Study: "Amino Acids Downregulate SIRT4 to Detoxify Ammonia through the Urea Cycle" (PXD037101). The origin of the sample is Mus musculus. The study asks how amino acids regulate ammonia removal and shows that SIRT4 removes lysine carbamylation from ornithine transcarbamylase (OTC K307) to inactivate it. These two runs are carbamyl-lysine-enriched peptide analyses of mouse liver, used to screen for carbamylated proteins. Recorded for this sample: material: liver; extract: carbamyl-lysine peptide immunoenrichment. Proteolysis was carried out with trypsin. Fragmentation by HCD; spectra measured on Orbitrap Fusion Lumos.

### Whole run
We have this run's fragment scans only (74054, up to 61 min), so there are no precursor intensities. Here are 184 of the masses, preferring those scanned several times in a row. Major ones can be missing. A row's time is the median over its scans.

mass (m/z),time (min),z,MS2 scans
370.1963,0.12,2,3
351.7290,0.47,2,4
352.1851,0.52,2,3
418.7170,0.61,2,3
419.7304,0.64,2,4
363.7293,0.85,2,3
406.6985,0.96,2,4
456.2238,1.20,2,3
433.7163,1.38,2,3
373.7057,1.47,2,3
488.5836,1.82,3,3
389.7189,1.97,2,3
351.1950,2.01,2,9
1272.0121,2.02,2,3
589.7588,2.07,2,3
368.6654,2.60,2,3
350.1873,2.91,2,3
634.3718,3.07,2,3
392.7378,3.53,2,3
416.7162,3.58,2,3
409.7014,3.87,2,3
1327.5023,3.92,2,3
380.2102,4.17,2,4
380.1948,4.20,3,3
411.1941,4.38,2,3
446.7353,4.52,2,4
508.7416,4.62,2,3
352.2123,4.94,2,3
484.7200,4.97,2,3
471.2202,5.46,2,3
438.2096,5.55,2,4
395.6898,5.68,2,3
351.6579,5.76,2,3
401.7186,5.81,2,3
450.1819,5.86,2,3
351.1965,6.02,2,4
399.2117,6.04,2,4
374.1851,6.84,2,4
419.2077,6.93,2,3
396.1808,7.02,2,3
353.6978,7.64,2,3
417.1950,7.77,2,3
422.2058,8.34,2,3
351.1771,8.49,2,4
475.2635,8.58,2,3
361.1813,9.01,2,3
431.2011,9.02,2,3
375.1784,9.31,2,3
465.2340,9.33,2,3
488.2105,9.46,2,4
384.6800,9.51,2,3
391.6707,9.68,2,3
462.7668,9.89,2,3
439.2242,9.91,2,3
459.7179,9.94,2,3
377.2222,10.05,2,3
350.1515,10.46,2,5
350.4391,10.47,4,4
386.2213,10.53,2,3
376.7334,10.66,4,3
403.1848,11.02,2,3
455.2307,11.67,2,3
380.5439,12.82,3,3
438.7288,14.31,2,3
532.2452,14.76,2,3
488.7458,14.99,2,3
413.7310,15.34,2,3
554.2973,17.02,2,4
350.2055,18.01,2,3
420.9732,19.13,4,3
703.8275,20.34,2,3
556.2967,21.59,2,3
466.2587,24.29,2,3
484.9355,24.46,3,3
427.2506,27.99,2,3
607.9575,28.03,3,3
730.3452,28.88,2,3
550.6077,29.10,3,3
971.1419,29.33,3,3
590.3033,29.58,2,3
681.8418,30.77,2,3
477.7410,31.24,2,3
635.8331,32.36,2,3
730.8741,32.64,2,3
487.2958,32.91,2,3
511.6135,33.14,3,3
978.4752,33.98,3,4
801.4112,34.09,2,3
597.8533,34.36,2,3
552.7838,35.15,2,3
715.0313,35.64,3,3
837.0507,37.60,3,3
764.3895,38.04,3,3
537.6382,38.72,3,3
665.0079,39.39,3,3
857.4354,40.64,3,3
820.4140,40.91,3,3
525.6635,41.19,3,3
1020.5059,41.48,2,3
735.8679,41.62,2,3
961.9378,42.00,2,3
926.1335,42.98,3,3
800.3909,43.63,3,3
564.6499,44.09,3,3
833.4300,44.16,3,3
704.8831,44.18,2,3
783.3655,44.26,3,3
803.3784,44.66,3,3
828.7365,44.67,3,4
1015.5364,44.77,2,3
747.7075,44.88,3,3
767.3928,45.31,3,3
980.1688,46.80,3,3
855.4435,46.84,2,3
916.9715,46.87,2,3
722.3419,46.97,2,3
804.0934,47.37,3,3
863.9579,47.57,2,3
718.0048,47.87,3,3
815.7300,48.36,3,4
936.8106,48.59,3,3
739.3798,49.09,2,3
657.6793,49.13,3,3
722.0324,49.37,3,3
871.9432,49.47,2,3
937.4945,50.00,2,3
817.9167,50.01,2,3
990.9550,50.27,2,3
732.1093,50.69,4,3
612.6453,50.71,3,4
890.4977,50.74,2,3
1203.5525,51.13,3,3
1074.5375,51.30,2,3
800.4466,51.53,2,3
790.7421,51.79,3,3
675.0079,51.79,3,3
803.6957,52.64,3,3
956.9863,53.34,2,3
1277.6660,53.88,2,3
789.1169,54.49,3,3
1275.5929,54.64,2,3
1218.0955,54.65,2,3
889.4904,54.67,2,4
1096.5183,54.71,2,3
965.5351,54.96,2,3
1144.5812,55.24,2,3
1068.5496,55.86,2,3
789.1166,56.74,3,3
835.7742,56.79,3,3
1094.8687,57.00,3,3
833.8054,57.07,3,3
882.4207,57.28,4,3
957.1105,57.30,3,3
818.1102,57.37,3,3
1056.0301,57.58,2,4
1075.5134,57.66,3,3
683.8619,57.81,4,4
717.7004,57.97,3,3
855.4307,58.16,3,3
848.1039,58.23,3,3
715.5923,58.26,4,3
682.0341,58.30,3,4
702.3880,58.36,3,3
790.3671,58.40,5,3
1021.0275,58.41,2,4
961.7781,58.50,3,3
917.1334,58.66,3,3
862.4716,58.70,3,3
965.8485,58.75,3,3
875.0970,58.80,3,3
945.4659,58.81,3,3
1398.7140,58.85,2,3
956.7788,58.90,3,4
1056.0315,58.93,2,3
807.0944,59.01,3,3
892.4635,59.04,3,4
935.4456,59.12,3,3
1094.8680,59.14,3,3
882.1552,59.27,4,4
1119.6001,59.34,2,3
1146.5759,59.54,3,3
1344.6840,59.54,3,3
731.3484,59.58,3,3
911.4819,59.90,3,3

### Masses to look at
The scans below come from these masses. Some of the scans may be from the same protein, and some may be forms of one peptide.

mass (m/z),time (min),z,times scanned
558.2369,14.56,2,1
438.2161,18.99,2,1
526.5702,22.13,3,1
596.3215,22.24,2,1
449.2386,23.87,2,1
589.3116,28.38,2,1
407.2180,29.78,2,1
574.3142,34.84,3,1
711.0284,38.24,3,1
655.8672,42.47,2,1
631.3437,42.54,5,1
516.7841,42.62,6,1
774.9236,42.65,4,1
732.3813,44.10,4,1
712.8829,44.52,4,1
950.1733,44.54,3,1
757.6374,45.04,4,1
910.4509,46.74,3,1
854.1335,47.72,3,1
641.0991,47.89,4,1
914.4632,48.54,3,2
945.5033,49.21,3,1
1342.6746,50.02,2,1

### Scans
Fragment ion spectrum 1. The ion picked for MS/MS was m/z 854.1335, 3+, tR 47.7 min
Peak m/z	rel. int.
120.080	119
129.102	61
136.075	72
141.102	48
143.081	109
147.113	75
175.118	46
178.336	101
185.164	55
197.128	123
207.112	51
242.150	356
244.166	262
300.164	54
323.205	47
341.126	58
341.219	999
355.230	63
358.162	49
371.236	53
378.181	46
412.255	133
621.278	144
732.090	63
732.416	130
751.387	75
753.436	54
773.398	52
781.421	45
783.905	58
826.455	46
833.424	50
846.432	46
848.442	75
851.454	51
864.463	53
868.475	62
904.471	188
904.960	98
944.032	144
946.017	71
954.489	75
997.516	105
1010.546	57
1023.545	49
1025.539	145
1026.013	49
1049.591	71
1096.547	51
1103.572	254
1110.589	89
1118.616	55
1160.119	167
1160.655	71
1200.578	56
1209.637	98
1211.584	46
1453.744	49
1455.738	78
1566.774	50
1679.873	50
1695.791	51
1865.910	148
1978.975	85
Peptide call: AAVLWELHK[Carbamidomethyl]PFTIEDIEVAPPK
Match probability: 0.65
Alternatives: AAVLWELH[Carbamidomethyl]KPFTIEDIEVAPPK (0.10); something else (0.25)
From: Alcohol dehydrogenase 1 (Adh1, P00329), if the peptide is right
Fragment matches (first sequence): y1 = 147.113 | y2 = 244.166 | y3 = 341.219 | y4 = 412.255 | y7 = 753.436 | y8 = 868.475 | y9 = 997.516 | y10 = 1110.589 | y16++ = 946.017 | y17++ = 1010.546 | y18++ = 1103.572 | y19++ = 1160.119 | y20++ = 1209.637 | b2 = 143.081 | b3 = 242.150 | b4 = 355.230 | b15++ = 904.471 | b17++ = 1025.539 | y1-H2O = 129.102 | y3-H2O = 323.205 | y8-NH3 = 851.454 | precursor-NH3+++ = 848.442 | int(IED) = 358.162 | immonium F = 120.080

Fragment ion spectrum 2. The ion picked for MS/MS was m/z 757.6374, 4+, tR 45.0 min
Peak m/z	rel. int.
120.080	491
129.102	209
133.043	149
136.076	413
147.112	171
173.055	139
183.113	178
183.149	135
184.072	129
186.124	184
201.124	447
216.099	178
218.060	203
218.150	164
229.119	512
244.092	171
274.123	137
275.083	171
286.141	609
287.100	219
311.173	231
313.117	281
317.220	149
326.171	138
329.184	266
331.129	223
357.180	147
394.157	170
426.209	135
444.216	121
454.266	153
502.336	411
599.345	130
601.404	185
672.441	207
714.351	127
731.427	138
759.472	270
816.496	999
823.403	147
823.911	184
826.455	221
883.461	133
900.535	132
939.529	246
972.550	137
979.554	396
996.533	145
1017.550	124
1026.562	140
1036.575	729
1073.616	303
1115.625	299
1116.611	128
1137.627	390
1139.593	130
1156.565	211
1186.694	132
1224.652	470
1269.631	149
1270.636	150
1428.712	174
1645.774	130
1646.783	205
Peptide call: IDGASPLDKVC[Carbamidomethyl]LIGC[Carbamidomethyl]GFSTGYGSAVK[Carbamidomethyl]VAK
Match probability: 0.90
Alternatives: n/a
From: Alcohol dehydrogenase 1 (Adh1, P00329)
Fragment matches: y1 = 147.112 | y2 = 218.150 | y3 = 317.220 | y4 = 502.336 | y5 = 601.404 | y6 = 672.441 | y7 = 759.472 | y8 = 816.496 | y9 = 979.554 | y10 = 1036.575 | y11 = 1137.627 | y12 = 1224.652 | y16 = 1645.774 | y16++ = 823.403 | b2 = 229.119 | b3 = 286.141 | b4 = 357.180 | b5 = 444.216 | b10 = 996.533 | b11 = 1156.565 | b12 = 1269.631 | y1-H2O = 129.102 | a2 = 201.124 | a4 = 329.184 | int(DG) = 173.055 | int(GAS) = 216.099 | int(GC[Carbamidomethyl]) = 218.060 | int(DGA) = 244.092 | int(C[Carbamidomethyl]L) = 274.123 | int(GC[Carbamidomethyl]G) = 275.083 | int(PLD) = 326.171 | int(PLDK) = 454.266 | immonium F = 120.080 | immonium C(cam) = 133.043 | immonium Y = 136.076 | y16++ isotope = 823.911 | b12 isotope = 1270.636 | y16 isotope = 1646.783

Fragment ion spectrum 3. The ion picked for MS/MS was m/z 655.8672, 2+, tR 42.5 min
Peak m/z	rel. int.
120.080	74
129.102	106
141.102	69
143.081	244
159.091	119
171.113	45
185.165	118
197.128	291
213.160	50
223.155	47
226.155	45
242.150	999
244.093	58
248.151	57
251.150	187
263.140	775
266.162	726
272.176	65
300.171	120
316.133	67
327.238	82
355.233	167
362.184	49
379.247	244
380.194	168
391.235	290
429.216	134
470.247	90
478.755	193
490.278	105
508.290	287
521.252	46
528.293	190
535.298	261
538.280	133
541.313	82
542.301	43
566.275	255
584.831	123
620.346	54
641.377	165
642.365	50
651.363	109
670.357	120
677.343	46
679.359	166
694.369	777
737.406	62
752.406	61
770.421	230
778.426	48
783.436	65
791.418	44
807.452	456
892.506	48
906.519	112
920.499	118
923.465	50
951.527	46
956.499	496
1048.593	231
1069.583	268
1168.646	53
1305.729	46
Peptide call: AAVLWELHKPF
Match probability: 0.99
Alternatives: n/a
From: Alcohol dehydrogenase 1 (Adh1, P00329)
Fragment matches: y2 = 263.140 | y3 = 391.235 | y4 = 528.293 | y5 = 641.377 | y6 = 770.421 | y7 = 956.499 | y7++ = 478.755 | y8 = 1069.583 | y8++ = 535.298 | y9 = 1168.646 | y9++ = 584.831 | y10++ = 620.346 | b2 = 143.081 | b3 = 242.150 | b4 = 355.233 | b5 = 541.313 | b6 = 670.357 | b7 = 783.436 | b8 = 920.499 | b9 = 1048.593 | y6-H2O = 752.406 | a4 = 327.238 | a6 = 642.365 | a8 = 892.506 | int(AV) = 171.113 | int(VL-CO) = 185.165 | int(VL) = 213.160 | int(LH-CO) = 223.155 | int(KP) = 226.155 | int(LH) = 251.150 | int(HK) = 266.162 | int(LW-CO) = 272.176 | int(LW) = 300.171 | int(ELH-H2O) = 362.184 | int(LHK) = 379.247 | int(ELH) = 380.194 | int(LWE) = 429.216 | int(ELHK) = 508.290 | int(LWEL) = 542.301 | int(WELH) = 566.275 | immonium F = 120.080 | immonium W = 159.091

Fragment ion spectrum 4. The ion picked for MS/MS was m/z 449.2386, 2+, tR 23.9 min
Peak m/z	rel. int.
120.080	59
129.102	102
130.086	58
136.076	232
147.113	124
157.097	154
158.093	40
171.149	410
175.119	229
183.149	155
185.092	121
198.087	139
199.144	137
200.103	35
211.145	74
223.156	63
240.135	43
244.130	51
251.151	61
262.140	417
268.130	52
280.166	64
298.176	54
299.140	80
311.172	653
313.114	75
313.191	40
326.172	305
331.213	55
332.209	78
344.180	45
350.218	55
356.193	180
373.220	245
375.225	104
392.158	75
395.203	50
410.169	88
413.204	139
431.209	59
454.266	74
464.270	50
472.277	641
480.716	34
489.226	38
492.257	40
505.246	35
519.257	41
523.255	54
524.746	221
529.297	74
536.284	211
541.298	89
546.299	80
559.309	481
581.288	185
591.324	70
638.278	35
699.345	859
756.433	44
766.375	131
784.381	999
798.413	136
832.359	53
Peptide call: ID[Dehydrated]GASPLDK
Match probability: 0.85
Alternatives: something else (0.15)
From: Alcohol dehydrogenase 1 (Adh1, P00329)
Fragment matches: y1 = 147.113 | y2 = 262.140 | y3 = 375.225 | y4 = 472.277 | y5 = 559.309 | y7++ = 344.180 | y8 = 784.381 | b3 = 268.130 | b6 = 523.255 | y1-H2O = 129.102 | y1-NH3 = 130.086 | y2-H2O = 244.130 | y4-H2O = 454.266 | y5-H2O = 541.298 | y8-H2O = 766.375 | b6-H2O = 505.246 | a3 = 240.135 | int(SPL-H2O) = 280.166 | int(SPL) = 298.176 | int(D[Dehydrated]GAS) = 313.114 | int(PLD) = 326.172 | int(SPLD) = 413.204

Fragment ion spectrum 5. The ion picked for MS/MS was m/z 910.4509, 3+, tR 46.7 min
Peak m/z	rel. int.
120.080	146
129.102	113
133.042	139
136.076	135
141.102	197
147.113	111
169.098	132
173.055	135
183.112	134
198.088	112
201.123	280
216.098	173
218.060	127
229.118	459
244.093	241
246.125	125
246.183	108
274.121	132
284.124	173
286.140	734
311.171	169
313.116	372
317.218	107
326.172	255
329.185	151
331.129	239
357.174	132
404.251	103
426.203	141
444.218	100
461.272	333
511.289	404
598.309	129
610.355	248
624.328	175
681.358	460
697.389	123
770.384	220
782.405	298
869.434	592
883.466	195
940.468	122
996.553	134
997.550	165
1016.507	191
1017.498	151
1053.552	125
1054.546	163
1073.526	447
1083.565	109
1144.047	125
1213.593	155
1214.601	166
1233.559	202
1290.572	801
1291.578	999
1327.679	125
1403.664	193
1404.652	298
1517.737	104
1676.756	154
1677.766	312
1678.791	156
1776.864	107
Relative to scan 2, this peptide measures about 298.19 Da lighter. The peaks in common include scan 2's b2, b3, b4 and y1. Shifted by that mass: that scan's y7 to 461.272 (y5 here), y9 to 681.358 (y7 here).
Peptide call: IDGASPLDK[Carbamidomethyl]VC[Carbamidomethyl]LIGC[Carbamidomethyl]GFSTGYGSAVK
Match probability: 0.75
Alternatives: something else (0.25)
From: Alcohol dehydrogenase 1 (Adh1, P00329), if the peptide is right
Fragment matches: y1 = 147.113 | y2 = 246.183 | y3 = 317.218 | y4 = 404.251 | y5 = 461.272 | y6 = 624.328 | y7 = 681.358 | y8 = 782.405 | y9 = 869.434 | y10 = 1016.507 | y11 = 1073.526 | y12 = 1233.559 | y13 = 1290.572 | y14 = 1403.664 | y16 = 1676.756 | b2 = 229.118 | b3 = 286.140 | b4 = 357.174 | b10 = 1053.552 | b11 = 1213.593 | y1-H2O = 129.102 | b5-H2O = 426.203 | a2 = 201.123 | a4 = 329.185 | int(DG) = 173.055 | int(GAS-H2O) = 198.088 | int(GAS) = 216.098 | int(GC[Carbamidomethyl]) = 218.060 | int(DGA) = 244.093 | int(C[Carbamidomethyl]L-CO) = 246.125 | int(C[Carbamidomethyl]L) = 274.121 | int(PLD) = 326.172 | int(PLDK[Carbamidomethyl]) = 511.289 | int(PLDK[Carbamidomethyl]V) = 610.355 | int(PLDK[Carbamidomethyl]VC[Carbamidomethyl]) = 770.384 | immonium F = 120.080 | immonium C(cam) = 133.042 | immonium Y = 136.076 | b11 isotope = 1214.601 | y13 isotope = 1291.578

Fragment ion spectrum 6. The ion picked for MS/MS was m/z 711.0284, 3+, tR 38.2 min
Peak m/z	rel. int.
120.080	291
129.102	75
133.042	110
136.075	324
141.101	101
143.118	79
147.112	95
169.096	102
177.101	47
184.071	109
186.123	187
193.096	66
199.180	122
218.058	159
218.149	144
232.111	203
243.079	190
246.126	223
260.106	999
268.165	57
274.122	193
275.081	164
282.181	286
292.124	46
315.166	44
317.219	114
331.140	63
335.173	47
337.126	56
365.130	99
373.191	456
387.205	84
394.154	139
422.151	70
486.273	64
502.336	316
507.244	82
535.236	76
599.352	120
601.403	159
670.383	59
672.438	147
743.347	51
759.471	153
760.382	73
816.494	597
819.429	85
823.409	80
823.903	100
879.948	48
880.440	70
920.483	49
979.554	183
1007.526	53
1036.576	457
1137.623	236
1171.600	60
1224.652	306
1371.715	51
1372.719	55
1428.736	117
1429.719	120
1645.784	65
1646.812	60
Against scan 2, this peptide measures about 896.46 Da lighter. The peaks in common include that scan's y7, y8, y9, y10, y11, y12, y16 and y16++. Shifted by that mass: scan 2's b11 to 260.106 (b2 here).
Peptide call: VC[Carbamidomethyl]LIGC[Carbamidomethyl]GFSTGYGSAVK[Carbamidomethyl]VAK
Match probability: 0.90
Alternatives: n/a
From: Alcohol dehydrogenase 1 (Adh1, P00329)
Fragment matches: y1 = 147.112 | y2 = 218.149 | y3 = 317.219 | y4 = 502.336 | y5 = 601.403 | y6 = 672.438 | y7 = 759.471 | y8 = 816.494 | y9 = 979.554 | y10 = 1036.576 | y11 = 1137.623 | y12 = 1224.652 | y13 = 1371.715 | y14 = 1428.736 | y16 = 1645.784 | y16++ = 823.409 | y17++ = 879.948 | b2 = 260.106 | b3 = 373.191 | b4 = 486.273 | y1-H2O = 129.102 | a2 = 232.111 | int(GC[Carbamidomethyl]) = 218.058 | int(C[Carbamidomethyl]L-CO) = 246.126 | int(C[Carbamidomethyl]L) = 274.122 | int(GC[Carbamidomethyl]G) = 275.081 | int(GSAV) = 315.166 | int(IGC[Carbamidomethyl]) = 331.140 | int(C[Carbamidomethyl]LI) = 387.205 | int(GC[Carbamidomethyl]GF) = 422.151 | immonium F = 120.080 | immonium C(cam) = 133.042 | immonium Y = 136.075 | y16++ isotope = 823.903 | y13 isotope = 1372.719

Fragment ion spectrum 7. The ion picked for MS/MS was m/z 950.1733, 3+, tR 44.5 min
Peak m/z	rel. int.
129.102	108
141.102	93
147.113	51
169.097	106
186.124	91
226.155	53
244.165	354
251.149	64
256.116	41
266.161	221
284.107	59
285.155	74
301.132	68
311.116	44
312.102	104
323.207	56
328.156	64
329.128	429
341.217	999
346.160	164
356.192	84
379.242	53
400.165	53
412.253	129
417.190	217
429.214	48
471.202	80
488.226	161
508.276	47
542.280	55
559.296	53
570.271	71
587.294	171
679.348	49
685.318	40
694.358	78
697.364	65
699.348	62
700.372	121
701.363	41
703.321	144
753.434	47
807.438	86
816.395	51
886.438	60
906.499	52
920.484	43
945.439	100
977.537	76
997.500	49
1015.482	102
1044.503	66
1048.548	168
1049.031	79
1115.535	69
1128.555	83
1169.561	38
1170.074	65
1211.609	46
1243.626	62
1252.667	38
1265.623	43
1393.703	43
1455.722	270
Peptide call: C[Carbamidomethyl]K[Carbamidomethyl]AAVLWELHKPFTIEDIEVAPPK
Match probability: 0.55
Alternatives: [Carbamidomethyl]-C[Carbamidomethyl]KAAVLWELHKPFTIEDIEVAPPK (0.20); something else (0.25)
From: Alcohol dehydrogenase 1 (Adh1, P00329), if the peptide is right
Fragment matches (first sequence): y1 = 147.113 | y2 = 244.165 | y3 = 341.217 | y4 = 412.253 | b2 = 346.160 | b3 = 417.190 | b4 = 488.226 | b5 = 587.294 | b6 = 700.372 | b10 = 1265.623 | b11++ = 697.364 | b17++ = 1048.548 | y1-H2O = 129.102 | y2-H2O = 226.155 | y3-H2O = 323.207 | b2-NH3 = 329.128 | b3-NH3 = 400.165 | b4-NH3 = 471.202 | b5-NH3 = 570.271 | b8-H2O = 997.500 | a5 = 559.296 | int(AP-CO) = 141.102 | int(AP) = 169.097 | int(LH) = 251.149 | int(HK) = 266.161 | int(LHK) = 379.242 | int(LWE) = 429.214

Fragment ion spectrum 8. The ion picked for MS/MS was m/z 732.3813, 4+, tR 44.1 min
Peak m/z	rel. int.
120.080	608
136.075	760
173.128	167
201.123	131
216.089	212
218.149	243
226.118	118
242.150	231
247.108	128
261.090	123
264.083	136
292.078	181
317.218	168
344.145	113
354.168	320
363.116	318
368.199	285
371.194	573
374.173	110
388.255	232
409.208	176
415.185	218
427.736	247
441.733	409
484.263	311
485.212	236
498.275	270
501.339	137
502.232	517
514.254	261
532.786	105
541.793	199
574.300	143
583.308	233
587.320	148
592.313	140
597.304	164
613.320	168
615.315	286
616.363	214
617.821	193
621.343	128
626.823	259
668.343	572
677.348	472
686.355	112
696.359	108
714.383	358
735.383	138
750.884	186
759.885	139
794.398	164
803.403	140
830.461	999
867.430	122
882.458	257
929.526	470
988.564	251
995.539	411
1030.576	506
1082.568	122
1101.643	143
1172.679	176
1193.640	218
Peptide call: GK[Carbamidomethyl]QIHNFISTSTFSQYTVVDDIAVAK
Match probability: 0.60
Alternatives: [Carbamidomethyl]-GKQIHNFISTSTFSQYTVVDDIAVAK (0.10); something else (0.30)
From: Alcohol dehydrogenase 1 (Adh1, P00329), if the peptide is right
Fragment matches (first sequence): y2 = 218.149 | y3 = 317.218 | y4 = 388.255 | y5 = 501.339 | y6 = 616.363 | y8 = 830.461 | y9 = 929.526 | y10 = 1030.576 | y11 = 1193.640 | b5 = 621.343 | b6 = 735.383 | b6++ = 368.199 | b7 = 882.458 | b7++ = 441.733 | b8 = 995.539 | b8++ = 498.275 | b9 = 1082.568 | b9++ = 541.793 | b10++ = 592.313 | b12++ = 686.355 | b13++ = 759.885 | b14++ = 803.403 | b15++ = 867.430 | y2-NH3 = 201.123 | y13-NH3++ = 696.359 | b2-NH3 = 226.118 | b9-H2O++ = 532.786 | b10-H2O++ = 583.308 | b11-H2O++ = 626.823 | b12-H2O++ = 677.348 | b13-H2O++ = 750.884 | b14-H2O++ = 794.398 | int(QI) = 242.150 | int(DDI) = 344.145 | immonium F = 120.080 | immonium Y = 136.075

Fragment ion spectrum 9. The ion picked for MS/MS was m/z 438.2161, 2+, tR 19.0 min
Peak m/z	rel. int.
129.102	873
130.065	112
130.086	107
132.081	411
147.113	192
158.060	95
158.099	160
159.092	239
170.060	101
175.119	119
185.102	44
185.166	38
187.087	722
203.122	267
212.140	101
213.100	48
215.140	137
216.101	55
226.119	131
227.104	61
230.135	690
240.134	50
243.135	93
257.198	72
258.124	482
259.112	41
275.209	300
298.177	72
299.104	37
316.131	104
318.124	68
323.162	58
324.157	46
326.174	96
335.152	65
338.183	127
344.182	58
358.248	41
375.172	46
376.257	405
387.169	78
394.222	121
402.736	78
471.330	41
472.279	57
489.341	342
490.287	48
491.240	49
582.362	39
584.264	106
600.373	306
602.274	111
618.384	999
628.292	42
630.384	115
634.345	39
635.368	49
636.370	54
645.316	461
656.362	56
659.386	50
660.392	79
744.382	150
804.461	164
Peptide call: MVAT[Dehydrated]GVC[Carbamidomethyl]R
Match probability: 0.40
Alternatives: something else (0.60)
From: Alcohol dehydrogenase 1 (Adh1, P00329), if the peptide is right
Fragment matches: y1 = 175.119 | y2 = 335.152 | y4 = 491.240 | y6 = 645.316 | y6++ = 323.162 | y7 = 744.382 | y2-NH3 = 318.124 | y6-NH3 = 628.292 | a2 = 203.122

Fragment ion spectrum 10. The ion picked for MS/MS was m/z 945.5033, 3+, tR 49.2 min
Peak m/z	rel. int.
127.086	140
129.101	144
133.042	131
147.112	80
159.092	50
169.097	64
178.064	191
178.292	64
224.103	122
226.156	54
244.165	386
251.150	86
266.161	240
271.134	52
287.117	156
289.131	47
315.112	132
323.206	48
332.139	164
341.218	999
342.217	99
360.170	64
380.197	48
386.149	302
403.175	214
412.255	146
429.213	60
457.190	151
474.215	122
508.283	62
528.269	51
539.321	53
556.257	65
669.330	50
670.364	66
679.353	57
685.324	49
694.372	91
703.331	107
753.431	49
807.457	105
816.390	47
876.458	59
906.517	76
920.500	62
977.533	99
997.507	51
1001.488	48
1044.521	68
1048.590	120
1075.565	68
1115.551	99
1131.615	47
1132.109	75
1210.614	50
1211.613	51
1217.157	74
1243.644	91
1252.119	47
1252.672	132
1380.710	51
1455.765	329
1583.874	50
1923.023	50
Peptide call: C[Carbamidomethyl]K[Carbamyl]AAVLWELHKPFTIEDIEVAPPK
Match probability: 0.80
Alternatives: [Carbamyl]-C[Carbamidomethyl]KAAVLWELHKPFTIEDIEVAPPK (0.05)
From: Alcohol dehydrogenase 1 (Adh1, P00329)
Fragment matches (first sequence): y1 = 147.112 | y2 = 244.165 | y3 = 341.218 | y4 = 412.255 | y9 = 997.507 | y13 = 1455.765 | y14 = 1583.874 | y19++ = 1131.615 | b2 = 332.139 | b3 = 403.175 | b4 = 474.215 | b8 = 1001.488 | y1-H2O = 129.101 | y2-H2O = 226.156 | y3-H2O = 323.206 | b2-NH3 = 315.112 | b3-NH3 = 386.149 | b4-NH3 = 457.190 | b5-NH3 = 556.257 | b6-NH3 = 669.330 | a1 = 133.042 | int(AP) = 169.097 | int(LH) = 251.150 | int(HK) = 266.161 | int(LWE) = 429.213 | int(PFTIED) = 703.331 | immonium W = 159.092 | y19++ isotope = 1132.109

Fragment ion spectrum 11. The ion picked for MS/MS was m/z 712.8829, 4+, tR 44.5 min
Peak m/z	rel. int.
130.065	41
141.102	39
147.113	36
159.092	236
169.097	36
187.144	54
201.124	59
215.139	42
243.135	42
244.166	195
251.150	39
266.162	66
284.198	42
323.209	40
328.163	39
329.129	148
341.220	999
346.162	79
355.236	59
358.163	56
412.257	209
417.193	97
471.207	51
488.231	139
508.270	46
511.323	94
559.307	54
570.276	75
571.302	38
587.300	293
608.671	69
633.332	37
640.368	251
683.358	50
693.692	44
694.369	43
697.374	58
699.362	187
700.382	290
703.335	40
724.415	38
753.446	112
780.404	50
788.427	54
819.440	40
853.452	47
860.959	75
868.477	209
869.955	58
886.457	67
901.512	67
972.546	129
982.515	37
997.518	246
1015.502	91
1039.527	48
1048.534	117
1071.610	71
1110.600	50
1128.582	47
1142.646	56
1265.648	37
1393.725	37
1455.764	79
Peptide call: C[Carbamidomethyl]K[Carbamidomethyl]AAVLWELHKPFTIEDIEVAPPK
Match probability: 0.65
Alternatives: [Carbamidomethyl]-C[Carbamidomethyl]KAAVLWELHKPFTIEDIEVAPPK (0.10); something else (0.25)
From: Alcohol dehydrogenase 1 (Adh1, P00329), if the peptide is right
Fragment matches (first sequence): y1 = 147.113 | y2 = 244.166 | y3 = 341.220 | y4 = 412.257 | y5 = 511.323 | y6 = 640.368 | y7 = 753.446 | y8 = 868.477 | y9 = 997.518 | y10 = 1110.600 | y13 = 1455.764 | y15++ = 860.959 | b3 = 417.193 | b4 = 488.231 | b5 = 587.300 | b6 = 700.382 | b7 = 886.457 | b8 = 1015.502 | b9 = 1128.582 | b10 = 1265.648 | b10++ = 633.332 | b11 = 1393.725 | b11++ = 697.374 | b13++ = 819.440 | b14++ = 869.955 | b17++ = 1048.534 | b17+++ = 699.362 | y3-H2O = 323.209 | b2-NH3 = 329.129 | b4-NH3 = 471.207 | b5-NH3 = 570.276 | b6-NH3 = 683.358 | b16-NH3++ = 982.515 | b17-H2O++ = 1039.527 | int(AP-CO) = 141.102 | int(AP) = 169.097 | int(TI-CO) = 187.144 | int(TI) = 215.139 | int(EL) = 243.135 | int(LH) = 251.150 | int(HK) = 266.162 | int(AVL) = 284.198 | int(AAVL) = 355.236 | int(IED) = 358.163 | int(PFTIED) = 703.335 | immonium W = 159.092

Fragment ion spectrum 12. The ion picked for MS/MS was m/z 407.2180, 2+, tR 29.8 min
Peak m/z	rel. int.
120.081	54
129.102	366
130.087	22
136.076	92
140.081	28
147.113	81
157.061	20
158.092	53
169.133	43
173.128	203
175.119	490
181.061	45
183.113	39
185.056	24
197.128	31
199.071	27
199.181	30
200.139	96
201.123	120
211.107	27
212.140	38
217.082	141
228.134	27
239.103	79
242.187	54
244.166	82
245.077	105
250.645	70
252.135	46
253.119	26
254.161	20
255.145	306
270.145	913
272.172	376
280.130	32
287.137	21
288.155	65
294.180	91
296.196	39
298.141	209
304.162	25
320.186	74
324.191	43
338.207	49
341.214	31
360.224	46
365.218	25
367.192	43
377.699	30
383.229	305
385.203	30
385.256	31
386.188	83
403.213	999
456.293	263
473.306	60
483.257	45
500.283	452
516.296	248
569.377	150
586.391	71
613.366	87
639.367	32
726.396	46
Peptide call: SD[Dehydrated]LLMPR
Match probability: 0.75
Alternatives: S[Dehydrated]DLLMPR (0.15)
From: Alcohol dehydrogenase 1 (Adh1, P00329)
Fragment matches (first sequence): y1 = 175.119 | y2 = 272.172 | y3 = 403.213 | y4 = 516.296 | y6 = 726.396 | b2 = 185.056 | b3 = 298.141 | y1-NH3 = 158.092 | y2-H2O = 254.161 | y2-NH3 = 255.145 | y3-H2O = 385.203 | y3-NH3 = 386.188 | b3-H2O = 280.130 | a2 = 157.061 | a3 = 270.145 | int(D[Dehydrated]L-CO) = 183.113 | int(D[Dehydrated]L) = 211.107 | int(D[Dehydrated]LL) = 324.191

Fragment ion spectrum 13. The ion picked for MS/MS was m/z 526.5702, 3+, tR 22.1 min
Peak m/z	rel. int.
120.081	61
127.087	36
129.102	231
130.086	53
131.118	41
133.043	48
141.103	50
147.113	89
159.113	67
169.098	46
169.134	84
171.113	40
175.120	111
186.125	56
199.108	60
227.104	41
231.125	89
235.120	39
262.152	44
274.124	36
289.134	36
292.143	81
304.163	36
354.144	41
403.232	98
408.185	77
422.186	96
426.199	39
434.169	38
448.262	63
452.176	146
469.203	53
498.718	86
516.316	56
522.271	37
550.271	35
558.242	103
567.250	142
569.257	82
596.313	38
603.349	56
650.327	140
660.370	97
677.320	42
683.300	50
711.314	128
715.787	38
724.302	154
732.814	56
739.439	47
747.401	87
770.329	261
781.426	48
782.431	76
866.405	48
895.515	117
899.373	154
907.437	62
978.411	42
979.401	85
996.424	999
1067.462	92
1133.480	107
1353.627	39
Peptide call: IC[Carbamidomethyl]K[Carbamyl]HPESNFC[Carbamidomethyl]SR
Match probability: 0.85
Alternatives: something else (0.15)
From: Alcohol dehydrogenase 1 (Adh1, P00329)
Fragment matches: y1 = 175.120 | y2 = 262.152 | y3 = 422.186 | y4 = 569.257 | y5 = 683.300 | y6 = 770.329 | y7 = 899.373 | y8 = 996.424 | y8++ = 498.718 | y9 = 1133.480 | y9++ = 567.250 | y11++ = 732.814 | b2 = 274.124 | y8-H2O = 978.411 | y8-NH3 = 979.401 | y9-H2O++ = 558.242 | y11-NH3++ = 724.302 | int(PE-CO) = 199.108 | int(PE) = 227.104 | int(HP) = 235.120 | int(C[Carbamidomethyl]K[Carbamyl]H) = 469.203 | immonium F = 120.081 | immonium C(cam) = 133.043

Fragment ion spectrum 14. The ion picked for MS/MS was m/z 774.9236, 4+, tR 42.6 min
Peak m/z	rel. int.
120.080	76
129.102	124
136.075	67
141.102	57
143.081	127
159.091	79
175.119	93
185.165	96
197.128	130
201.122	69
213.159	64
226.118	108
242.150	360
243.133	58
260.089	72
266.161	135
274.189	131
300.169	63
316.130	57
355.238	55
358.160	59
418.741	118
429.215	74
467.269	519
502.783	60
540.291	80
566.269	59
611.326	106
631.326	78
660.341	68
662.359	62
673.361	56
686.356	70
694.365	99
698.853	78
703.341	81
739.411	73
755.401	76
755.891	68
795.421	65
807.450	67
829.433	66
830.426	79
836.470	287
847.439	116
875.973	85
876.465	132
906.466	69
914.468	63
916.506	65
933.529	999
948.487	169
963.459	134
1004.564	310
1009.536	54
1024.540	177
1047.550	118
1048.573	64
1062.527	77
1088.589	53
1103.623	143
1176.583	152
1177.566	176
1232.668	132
Peptide call: AAVLWELHKPFTIEDIEVAPPKAHEVR with an M+1 precursor
Match probability: 0.99
Alternatives: n/a
From: Alcohol dehydrogenase 1 (Adh1, P00329)
Fragment matches: y1 = 175.119 | y2 = 274.189 | y4 = 540.291 | y5 = 611.326 | y6 = 739.411 | y7 = 836.470 | y7++ = 418.741 | y8 = 933.529 | y8++ = 467.269 | y9 = 1004.564 | y9++ = 502.783 | y10 = 1103.623 | y11 = 1232.668 | y14++ = 795.421 | y18++ = 1024.540 | y19++ = 1088.589 | y23+++ = 914.468 | b2 = 143.081 | b3 = 242.150 | b4 = 355.238 | b9 = 1048.573 | b15++ = 875.973 | y8-NH3 = 916.506 | int(VL-CO) = 185.165 | int(VL) = 213.159 | int(EL) = 243.133 | int(HK) = 266.161 | int(LW) = 300.169 | int(WE) = 316.130 | int(IED) = 358.160 | int(LWE) = 429.215 | int(WELH) = 566.269 | int(PKAHEV) = 662.359 | immonium F = 120.080 | immonium W = 159.091

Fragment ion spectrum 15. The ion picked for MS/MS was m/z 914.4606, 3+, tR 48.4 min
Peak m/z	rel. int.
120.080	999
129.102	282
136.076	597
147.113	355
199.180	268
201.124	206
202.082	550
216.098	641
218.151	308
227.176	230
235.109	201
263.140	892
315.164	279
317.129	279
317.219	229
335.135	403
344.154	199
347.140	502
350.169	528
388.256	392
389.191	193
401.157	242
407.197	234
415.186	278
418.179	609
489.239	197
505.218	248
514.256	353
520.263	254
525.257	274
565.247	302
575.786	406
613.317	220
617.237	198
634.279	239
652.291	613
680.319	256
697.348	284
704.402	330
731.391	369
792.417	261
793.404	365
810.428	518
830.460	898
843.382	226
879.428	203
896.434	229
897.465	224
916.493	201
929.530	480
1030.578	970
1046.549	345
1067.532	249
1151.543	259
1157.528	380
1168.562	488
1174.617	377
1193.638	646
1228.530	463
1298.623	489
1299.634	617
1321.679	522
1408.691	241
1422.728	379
Peptide call: QIH[Carbamidomethyl]NFISTSTFSQYTVVDDIAVAK
Match probability: 0.55
Alternatives: [Carbamidomethyl]-QIHNFISTSTFSQYTVVDDIAVAK (0.15); something else (0.30)
From: Alcohol dehydrogenase 1 (Adh1, P00329), if the peptide is right
Fragment matches (first sequence): y1 = 147.113 | y2 = 218.151 | y3 = 317.219 | y4 = 388.256 | y7 = 731.391 | y8 = 830.460 | y9 = 929.530 | y10 = 1030.578 | y11 = 1193.638 | b5 = 697.348 | b6 = 810.428 | b7 = 897.465 | y1-H2O = 129.102 | y2-NH3 = 201.124 | b5-NH3 = 680.319 | b6-H2O = 792.417 | b6-NH3 = 793.404 | b9-H2O = 1067.532 | b10-H2O = 1168.562 | immonium F = 120.080 | immonium Y = 136.076

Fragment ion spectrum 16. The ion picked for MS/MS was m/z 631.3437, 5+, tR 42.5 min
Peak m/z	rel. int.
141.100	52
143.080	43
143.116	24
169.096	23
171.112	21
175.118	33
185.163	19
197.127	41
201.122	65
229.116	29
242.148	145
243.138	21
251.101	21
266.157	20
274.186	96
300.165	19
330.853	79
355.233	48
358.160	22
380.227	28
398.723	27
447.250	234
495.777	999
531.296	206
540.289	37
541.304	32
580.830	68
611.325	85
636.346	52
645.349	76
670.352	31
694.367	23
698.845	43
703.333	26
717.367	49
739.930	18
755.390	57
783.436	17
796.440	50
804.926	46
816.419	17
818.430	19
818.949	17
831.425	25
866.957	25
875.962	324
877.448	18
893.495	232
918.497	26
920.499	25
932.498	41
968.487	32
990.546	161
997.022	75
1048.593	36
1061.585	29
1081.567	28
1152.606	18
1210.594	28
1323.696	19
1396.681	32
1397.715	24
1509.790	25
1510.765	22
Compared with scan 3, this peptide measures about 1841.96 Da heavier. The peaks in common include that scan's b2, b3, b4, b5, b6, b7, b8 and b9.
Peptide call: AAVLWELHKPFTIEDIEVAPPK[Carbamidomethyl]AHEVR
Match probability: 0.90
Alternatives: n/a
From: Alcohol dehydrogenase 1 (Adh1, P00329)
Fragment matches: y1 = 175.118 | y2 = 274.186 | y4 = 540.289 | y5 = 611.325 | y6 = 796.440 | y6++ = 398.723 | y7 = 893.495 | y7++ = 447.250 | y8 = 990.546 | y8++ = 495.777 | y8+++ = 330.853 | y9 = 1061.585 | y9++ = 531.296 | y10++ = 580.830 | y11++ = 645.349 | b2 = 143.080 | b3 = 242.148 | b4 = 355.233 | b5 = 541.304 | b6 = 670.352 | b7 = 783.436 | b8 = 920.499 | b9 = 1048.593 | b15++ = 875.962 | b16++ = 932.498 | b17++ = 997.022 | y11-H2O++ = 636.346 | b15-H2O++ = 866.957 | int(AP-CO) = 141.100 | int(AV-CO) = 143.116 | int(AP) = 169.096 | int(AV) = 171.112 | int(DI-CO) = 201.122 | int(DI) = 229.116 | int(IED) = 358.160 | int(PPK[Carbamidomethyl]) = 380.227 | int(PFTIED) = 703.333 | int(PPK[Carbamidomethyl]AHE) = 717.367

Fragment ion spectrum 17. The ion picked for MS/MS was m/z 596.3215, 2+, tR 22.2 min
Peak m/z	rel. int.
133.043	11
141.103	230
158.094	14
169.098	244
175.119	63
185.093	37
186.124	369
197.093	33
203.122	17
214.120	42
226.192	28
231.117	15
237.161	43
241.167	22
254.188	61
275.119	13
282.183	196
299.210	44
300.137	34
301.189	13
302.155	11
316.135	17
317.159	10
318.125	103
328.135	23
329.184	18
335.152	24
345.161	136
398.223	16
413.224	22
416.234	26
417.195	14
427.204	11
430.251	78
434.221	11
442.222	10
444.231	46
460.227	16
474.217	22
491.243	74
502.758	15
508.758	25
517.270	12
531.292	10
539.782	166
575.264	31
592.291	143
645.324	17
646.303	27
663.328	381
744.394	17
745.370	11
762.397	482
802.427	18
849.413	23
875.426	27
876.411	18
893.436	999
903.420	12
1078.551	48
Peptide call: IK[Carbamidomethyl]MVATGVC[Carbamidomethyl]R
Match probability: 0.90
Alternatives: n/a
From: Alcohol dehydrogenase 1 (Adh1, P00329)
Fragment matches: y1 = 175.119 | y2 = 335.152 | y3 = 434.221 | y4 = 491.243 | y5 = 592.291 | y6 = 663.328 | y7 = 762.397 | y8 = 893.436 | y9 = 1078.551 | y9++ = 539.782 | b2 = 299.210 | b3 = 430.251 | y1-NH3 = 158.094 | y2-NH3 = 318.125 | y3-NH3 = 417.195 | y4-NH3 = 474.217 | y5-NH3 = 575.264 | y6-H2O = 645.324 | y6-NH3 = 646.303 | y7-H2O = 744.394 | y7-NH3 = 745.370 | y8-H2O = 875.426 | y8-NH3 = 876.411 | b2-NH3 = 282.183 | b3-NH3 = 413.224 | int(MV-CO) = 203.122 | int(MV) = 231.117 | int(MVA) = 302.155 | int(VATG) = 329.184 | int(K[Carbamidomethyl]MV) = 416.234 | immonium C(cam) = 133.043

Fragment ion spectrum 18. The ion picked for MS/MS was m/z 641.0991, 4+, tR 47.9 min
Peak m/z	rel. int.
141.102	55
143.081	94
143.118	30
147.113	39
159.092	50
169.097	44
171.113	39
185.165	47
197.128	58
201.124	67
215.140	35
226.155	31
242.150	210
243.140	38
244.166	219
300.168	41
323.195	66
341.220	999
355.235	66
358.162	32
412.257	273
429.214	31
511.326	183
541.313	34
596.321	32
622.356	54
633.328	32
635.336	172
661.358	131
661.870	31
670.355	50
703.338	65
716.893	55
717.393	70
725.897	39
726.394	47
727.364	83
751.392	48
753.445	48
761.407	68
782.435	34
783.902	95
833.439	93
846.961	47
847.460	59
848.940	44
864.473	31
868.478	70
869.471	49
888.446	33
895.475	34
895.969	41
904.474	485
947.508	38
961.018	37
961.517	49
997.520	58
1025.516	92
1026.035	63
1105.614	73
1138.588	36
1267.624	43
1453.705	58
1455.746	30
Relative to scan 16, this peptide measures about 591.31 Da lighter. Recurring here: that scan's b2, b3, b4, b5 and b6.
Peptide call: AAVLWELHK[Carboxymethyl]PFTIEDIEVAPPK
Match probability: 0.65
Alternatives: something else (0.35)
From: Alcohol dehydrogenase 1 (Adh1, P00329), if the peptide is right
Fragment matches: y1 = 147.113 | y2 = 244.166 | y3 = 341.220 | y3++ = 171.113 | y4 = 412.257 | y5 = 511.326 | y7 = 753.445 | y8 = 868.478 | y9 = 997.520 | b2 = 143.081 | b3 = 242.150 | b4 = 355.235 | b5 = 541.313 | b6 = 670.355 | b12++ = 726.394 | b14++ = 847.460 | b16++ = 961.517 | b17++ = 1026.035 | y2-H2O = 226.155 | y6-H2O = 622.356 | b12-H2O++ = 717.393 | b15-H2O++ = 895.969 | int(AP-CO) = 141.102 | int(AP) = 169.097 | int(TI-H2O) = 197.128 | int(TI) = 215.140 | int(LW) = 300.168 | int(IED) = 358.162 | int(LWE) = 429.214 | immonium W = 159.092

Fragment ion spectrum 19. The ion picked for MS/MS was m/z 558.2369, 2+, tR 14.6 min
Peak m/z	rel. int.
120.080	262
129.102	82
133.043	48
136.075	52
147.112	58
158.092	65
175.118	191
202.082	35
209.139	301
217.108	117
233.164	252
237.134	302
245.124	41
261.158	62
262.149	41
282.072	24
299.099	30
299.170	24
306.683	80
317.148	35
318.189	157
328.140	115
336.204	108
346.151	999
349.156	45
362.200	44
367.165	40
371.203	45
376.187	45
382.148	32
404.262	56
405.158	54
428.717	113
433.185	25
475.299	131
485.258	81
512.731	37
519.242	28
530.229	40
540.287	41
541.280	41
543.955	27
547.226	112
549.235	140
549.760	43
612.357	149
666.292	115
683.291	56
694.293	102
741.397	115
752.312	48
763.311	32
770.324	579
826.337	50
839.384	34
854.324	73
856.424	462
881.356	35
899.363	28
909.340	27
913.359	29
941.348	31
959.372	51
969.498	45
Peptide call: unassigned

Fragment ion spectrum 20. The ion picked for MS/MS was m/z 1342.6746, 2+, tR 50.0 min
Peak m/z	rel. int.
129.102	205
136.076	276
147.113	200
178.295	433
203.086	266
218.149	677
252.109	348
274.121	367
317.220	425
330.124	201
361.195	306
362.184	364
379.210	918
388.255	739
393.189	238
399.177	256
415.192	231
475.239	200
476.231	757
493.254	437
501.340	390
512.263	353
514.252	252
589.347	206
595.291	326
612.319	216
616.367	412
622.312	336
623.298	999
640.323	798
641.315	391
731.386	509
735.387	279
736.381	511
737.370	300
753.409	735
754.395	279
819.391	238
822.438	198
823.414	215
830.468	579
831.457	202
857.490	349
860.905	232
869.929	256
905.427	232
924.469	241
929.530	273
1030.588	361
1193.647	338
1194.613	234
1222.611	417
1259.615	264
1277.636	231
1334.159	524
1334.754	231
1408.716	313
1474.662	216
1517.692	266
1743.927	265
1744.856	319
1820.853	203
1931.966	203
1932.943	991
Peptide call: QIHNFISTSTFSQYTVVDDIAVAK
Match probability: 0.90
Alternatives: n/a
From: Alcohol dehydrogenase 1 (Adh1, P00329)
Fragment matches: y1 = 147.113 | y2 = 218.149 | y3 = 317.220 | y4 = 388.255 | y5 = 501.340 | y6 = 616.367 | y7 = 731.386 | y8 = 830.468 | y9 = 929.530 | y10 = 1030.588 | y11 = 1193.647 | y13 = 1408.716 | y18 = 1931.966 | b3 = 379.210 | b4 = 493.254 | b5 = 640.323 | b6 = 753.409 | y1-H2O = 129.102 | b3-H2O = 361.195 | b3-NH3 = 362.184 | b4-H2O = 475.239 | b4-NH3 = 476.231 | b5-H2O = 622.312 | b5-NH3 = 623.298 | b6-H2O = 735.387 | b6-NH3 = 736.381 | b7-H2O = 822.438 | b7-NH3 = 823.414 | b8-NH3 = 924.469 | b11-NH3 = 1259.615 | b13-H2O++ = 737.370 | b14-NH3++ = 819.391 | precursor-NH3++ = 1334.159 | int(HN) = 252.109 | int(HNF) = 399.177 | int(IHNF) = 512.263 | immonium Y = 136.076

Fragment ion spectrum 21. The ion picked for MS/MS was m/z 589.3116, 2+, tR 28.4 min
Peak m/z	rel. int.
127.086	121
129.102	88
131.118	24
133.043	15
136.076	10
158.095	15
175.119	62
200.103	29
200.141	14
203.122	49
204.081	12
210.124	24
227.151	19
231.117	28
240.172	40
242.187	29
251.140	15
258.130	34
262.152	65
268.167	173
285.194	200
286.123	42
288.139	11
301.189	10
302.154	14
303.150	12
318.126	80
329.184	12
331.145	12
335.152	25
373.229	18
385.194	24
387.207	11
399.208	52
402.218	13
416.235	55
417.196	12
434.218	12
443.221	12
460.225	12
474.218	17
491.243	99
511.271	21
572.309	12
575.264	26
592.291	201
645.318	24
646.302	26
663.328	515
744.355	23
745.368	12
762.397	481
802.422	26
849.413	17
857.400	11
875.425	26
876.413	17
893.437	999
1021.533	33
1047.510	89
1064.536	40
Against scan 17, the neutral mass is about 14.02 Da lighter. Shared peaks include scan 17's y1, y2, y3, y4, y5, y6, y7 and y8. Moved by the same mass: that scan's b2 to 285.194, b3 to 416.235, y9 to 1064.536.
Peptide call: IK[Carbamyl]MVATGVC[Carbamidomethyl]R
Match probability: 0.85
Alternatives: [Carbamyl]-IKMVATGVC[Carbamidomethyl]R (0.05)
From: Alcohol dehydrogenase 1 (Adh1, P00329)
Fragment matches (first sequence): y1 = 175.119 | y2 = 335.152 | y3 = 434.218 | y4 = 491.243 | y5 = 592.291 | y6 = 663.328 | y7 = 762.397 | y8 = 893.437 | y9 = 1064.536 | b2 = 285.194 | b3 = 416.235 | y1-NH3 = 158.095 | y2-NH3 = 318.126 | y3-NH3 = 417.196 | y4-NH3 = 474.218 | y5-NH3 = 575.264 | y5-NH3++ = 288.139 | y6-H2O = 645.318 | y6-NH3 = 646.302 | y7-NH3 = 745.368 | y8-H2O = 875.425 | y8-NH3 = 876.413 | y9-NH3 = 1047.510 | b2-NH3 = 268.167 | b3-NH3 = 399.208 | int(MV-CO) = 203.122 | int(MV) = 231.117 | int(MVA) = 302.154 | int(K[Carbamyl]M) = 303.150 | int(VATG) = 329.184 | int(K[Carbamyl]MV) = 402.218 | immonium C(cam) = 133.043

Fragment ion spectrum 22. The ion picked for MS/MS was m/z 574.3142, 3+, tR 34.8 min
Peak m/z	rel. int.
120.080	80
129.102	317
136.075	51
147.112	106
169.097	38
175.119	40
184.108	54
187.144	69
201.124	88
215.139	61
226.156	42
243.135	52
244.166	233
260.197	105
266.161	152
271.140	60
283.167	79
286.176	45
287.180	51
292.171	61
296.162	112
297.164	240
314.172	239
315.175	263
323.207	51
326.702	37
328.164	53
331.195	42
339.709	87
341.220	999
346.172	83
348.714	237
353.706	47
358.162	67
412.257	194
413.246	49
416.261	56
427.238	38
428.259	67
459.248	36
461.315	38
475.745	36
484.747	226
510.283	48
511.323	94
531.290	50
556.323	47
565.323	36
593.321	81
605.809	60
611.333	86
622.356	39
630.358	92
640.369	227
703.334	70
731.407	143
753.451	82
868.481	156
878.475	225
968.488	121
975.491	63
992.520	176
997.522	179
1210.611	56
Peptide call: HKPFTIEDIEVAPPK
Match probability: 0.99
Alternatives: n/a
From: Alcohol dehydrogenase 1 (Adh1, P00329)
Fragment matches: y1 = 147.112 | y2 = 244.166 | y3 = 341.220 | y4 = 412.257 | y5 = 511.323 | y6 = 640.369 | y7 = 753.451 | y8 = 868.481 | y9 = 997.522 | b2 = 266.161 | b4 = 510.283 | b5 = 611.333 | b7++ = 427.238 | b8 = 968.488 | b8++ = 484.747 | b10 = 1210.611 | b10++ = 605.809 | y1-H2O = 129.102 | y2-H2O = 226.156 | y3-H2O = 323.207 | y6-H2O = 622.356 | b5-H2O = 593.321 | b5-H2O++ = 297.164 | b6-H2O++ = 353.706 | b8-H2O++ = 475.745 | int(AP) = 169.097 | int(TI-CO) = 187.144 | int(TI) = 215.139 | int(IE) = 243.135 | int(IED) = 358.162 | int(PFTIED) = 703.334 | immonium F = 120.080

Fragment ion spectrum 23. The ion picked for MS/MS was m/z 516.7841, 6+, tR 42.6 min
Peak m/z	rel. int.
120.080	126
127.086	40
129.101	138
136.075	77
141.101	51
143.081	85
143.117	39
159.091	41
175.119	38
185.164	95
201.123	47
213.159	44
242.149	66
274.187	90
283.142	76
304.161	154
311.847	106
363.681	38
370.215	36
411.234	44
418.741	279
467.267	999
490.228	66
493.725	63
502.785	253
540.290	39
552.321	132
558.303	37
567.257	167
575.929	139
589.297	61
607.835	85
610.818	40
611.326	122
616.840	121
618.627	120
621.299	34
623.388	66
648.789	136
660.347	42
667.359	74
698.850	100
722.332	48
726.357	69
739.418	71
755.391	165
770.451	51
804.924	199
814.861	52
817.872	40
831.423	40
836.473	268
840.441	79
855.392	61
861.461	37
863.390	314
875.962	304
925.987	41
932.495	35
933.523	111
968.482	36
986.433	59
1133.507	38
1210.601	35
Compared with scan 16, the neutral mass is about 57.02 Da lighter. The peaks in common include scan 16's b2, b3, b15++, b16++, y1, y2, y4 and y5. Moved by the same mass, divided by the ion's charge: that scan's y6 to 739.418, y6++ to 370.215, y7 to 836.473, y7++ to 418.741, y8 to 933.523.
Peptide call: AAVLWELHKPFTIEDIEVAPPKAHEVR
Match probability: 0.99
Alternatives: n/a
From: Alcohol dehydrogenase 1 (Adh1, P00329)
Fragment matches: y1 = 175.119 | y2 = 274.187 | y4 = 540.290 | y5 = 611.326 | y6 = 739.418 | y6++ = 370.215 | y7 = 836.473 | y7++ = 418.741 | y8 = 933.523 | y8++ = 467.267 | y8+++ = 311.847 | y9++ = 502.785 | y10++ = 552.321 | y11++ = 616.840 | b2 = 143.081 | b3 = 242.149 | b15++ = 875.962 | b16++ = 932.495 | y11-H2O++ = 607.835 | int(PPKAHE) = 660.347 | immonium F = 120.080 | immonium W = 159.091
Looks chimeric with: VLKPGGAFYFMEHVADER (4+), giving b2 = 213.159 | y2 = 304.161 | y4 = 490.228 | y5 = 589.297 | b7 = 623.388 | y6 = 726.357 | b8 = 770.451 | y7 = 855.392 | y8 = 986.433 | y9 = 1133.507

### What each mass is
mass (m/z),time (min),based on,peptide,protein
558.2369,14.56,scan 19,unknown,-
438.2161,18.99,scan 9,MVAT[Dehydrated]GVC[Carbamidomethyl]R (only a guess),"Adh1, if the peptide is right"
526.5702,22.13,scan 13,IC[Carbamidomethyl]K[Carbamyl]HPESNFC[Carbamidomethyl]SR,Adh1
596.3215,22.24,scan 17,IK[Carbamidomethyl]MVATGVC[Carbamidomethyl]R,Adh1
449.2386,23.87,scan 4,ID[Dehydrated]GASPLDK,Adh1
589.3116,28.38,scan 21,IK[Carbamyl]MVATGVC[Carbamidomethyl]R (site uncertain),Adh1
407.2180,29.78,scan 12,SD[Dehydrated]LLMPR (site uncertain),Adh1
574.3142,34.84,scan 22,HKPFTIEDIEVAPPK,Adh1
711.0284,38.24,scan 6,VC[Carbamidomethyl]LIGC[Carbamidomethyl]GFSTGYGSAVK[Carbamidomethyl]VAK,Adh1
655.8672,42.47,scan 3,AAVLWELHKPF,Adh1
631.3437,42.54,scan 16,AAVLWELHKPFTIEDIEVAPPK[Carbamidomethyl]AHEVR,Adh1
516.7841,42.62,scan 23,AAVLWELHKPFTIEDIEVAPPKAHEVR,Adh1
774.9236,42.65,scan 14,AAVLWELHKPFTIEDIEVAPPKAHEVR with an M+1 precursor,Adh1
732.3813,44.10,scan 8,GK[Carbamidomethyl]QIHNFISTSTFSQYTVVDDIAVAK (uncertain),"Adh1, if the peptide is right"
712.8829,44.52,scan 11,C[Carbamidomethyl]K[Carbamidomethyl]AAVLWELHKPFTIEDIEVAPPK (uncertain),"Adh1, if the peptide is right"
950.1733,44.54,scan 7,C[Carbamidomethyl]K[Carbamidomethyl]AAVLWELHKPFTIEDIEVAPPK (uncertain),"Adh1, if the peptide is right"
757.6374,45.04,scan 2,IDGASPLDKVC[Carbamidomethyl]LIGC[Carbamidomethyl]GFSTGYGSAVK[Carbamidomethyl]VAK,Adh1
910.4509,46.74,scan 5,IDGASPLDK[Carbamidomethyl]VC[Carbamidomethyl]LIGC[Carbamidomethyl]GFSTGYGSAVK (uncertain),"Adh1, if the peptide is right"
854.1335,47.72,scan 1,AAVLWELHK[Carbamidomethyl]PFTIEDIEVAPPK (uncertain),"Adh1, if the peptide is right"
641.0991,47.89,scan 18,AAVLWELHK[Carboxymethyl]PFTIEDIEVAPPK (uncertain),"Adh1, if the peptide is right"
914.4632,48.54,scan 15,QIH[Carbamidomethyl]NFISTSTFSQYTVVDDIAVAK (uncertain),"Adh1, if the peptide is right"
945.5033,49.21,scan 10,C[Carbamidomethyl]K[Carbamyl]AAVLWELHKPFTIEDIEVAPPK (site uncertain),Adh1
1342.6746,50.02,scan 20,QIHNFISTSTFSQYTVVDDIAVAK,Adh1

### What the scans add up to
- Scans 2, 3, 4, 6, 10, 12, 13, 14, 16, 17, 20, 21, 22 and 23: 11 peptides of Alcohol dehydrogenase 1 (Adh1, P00329). These scans cover residues 10-48, 103-121 and 137-189 of its 375 residues. Scans 1, 5, 7, 8, 9, 11, 15 and 18 may belong here too.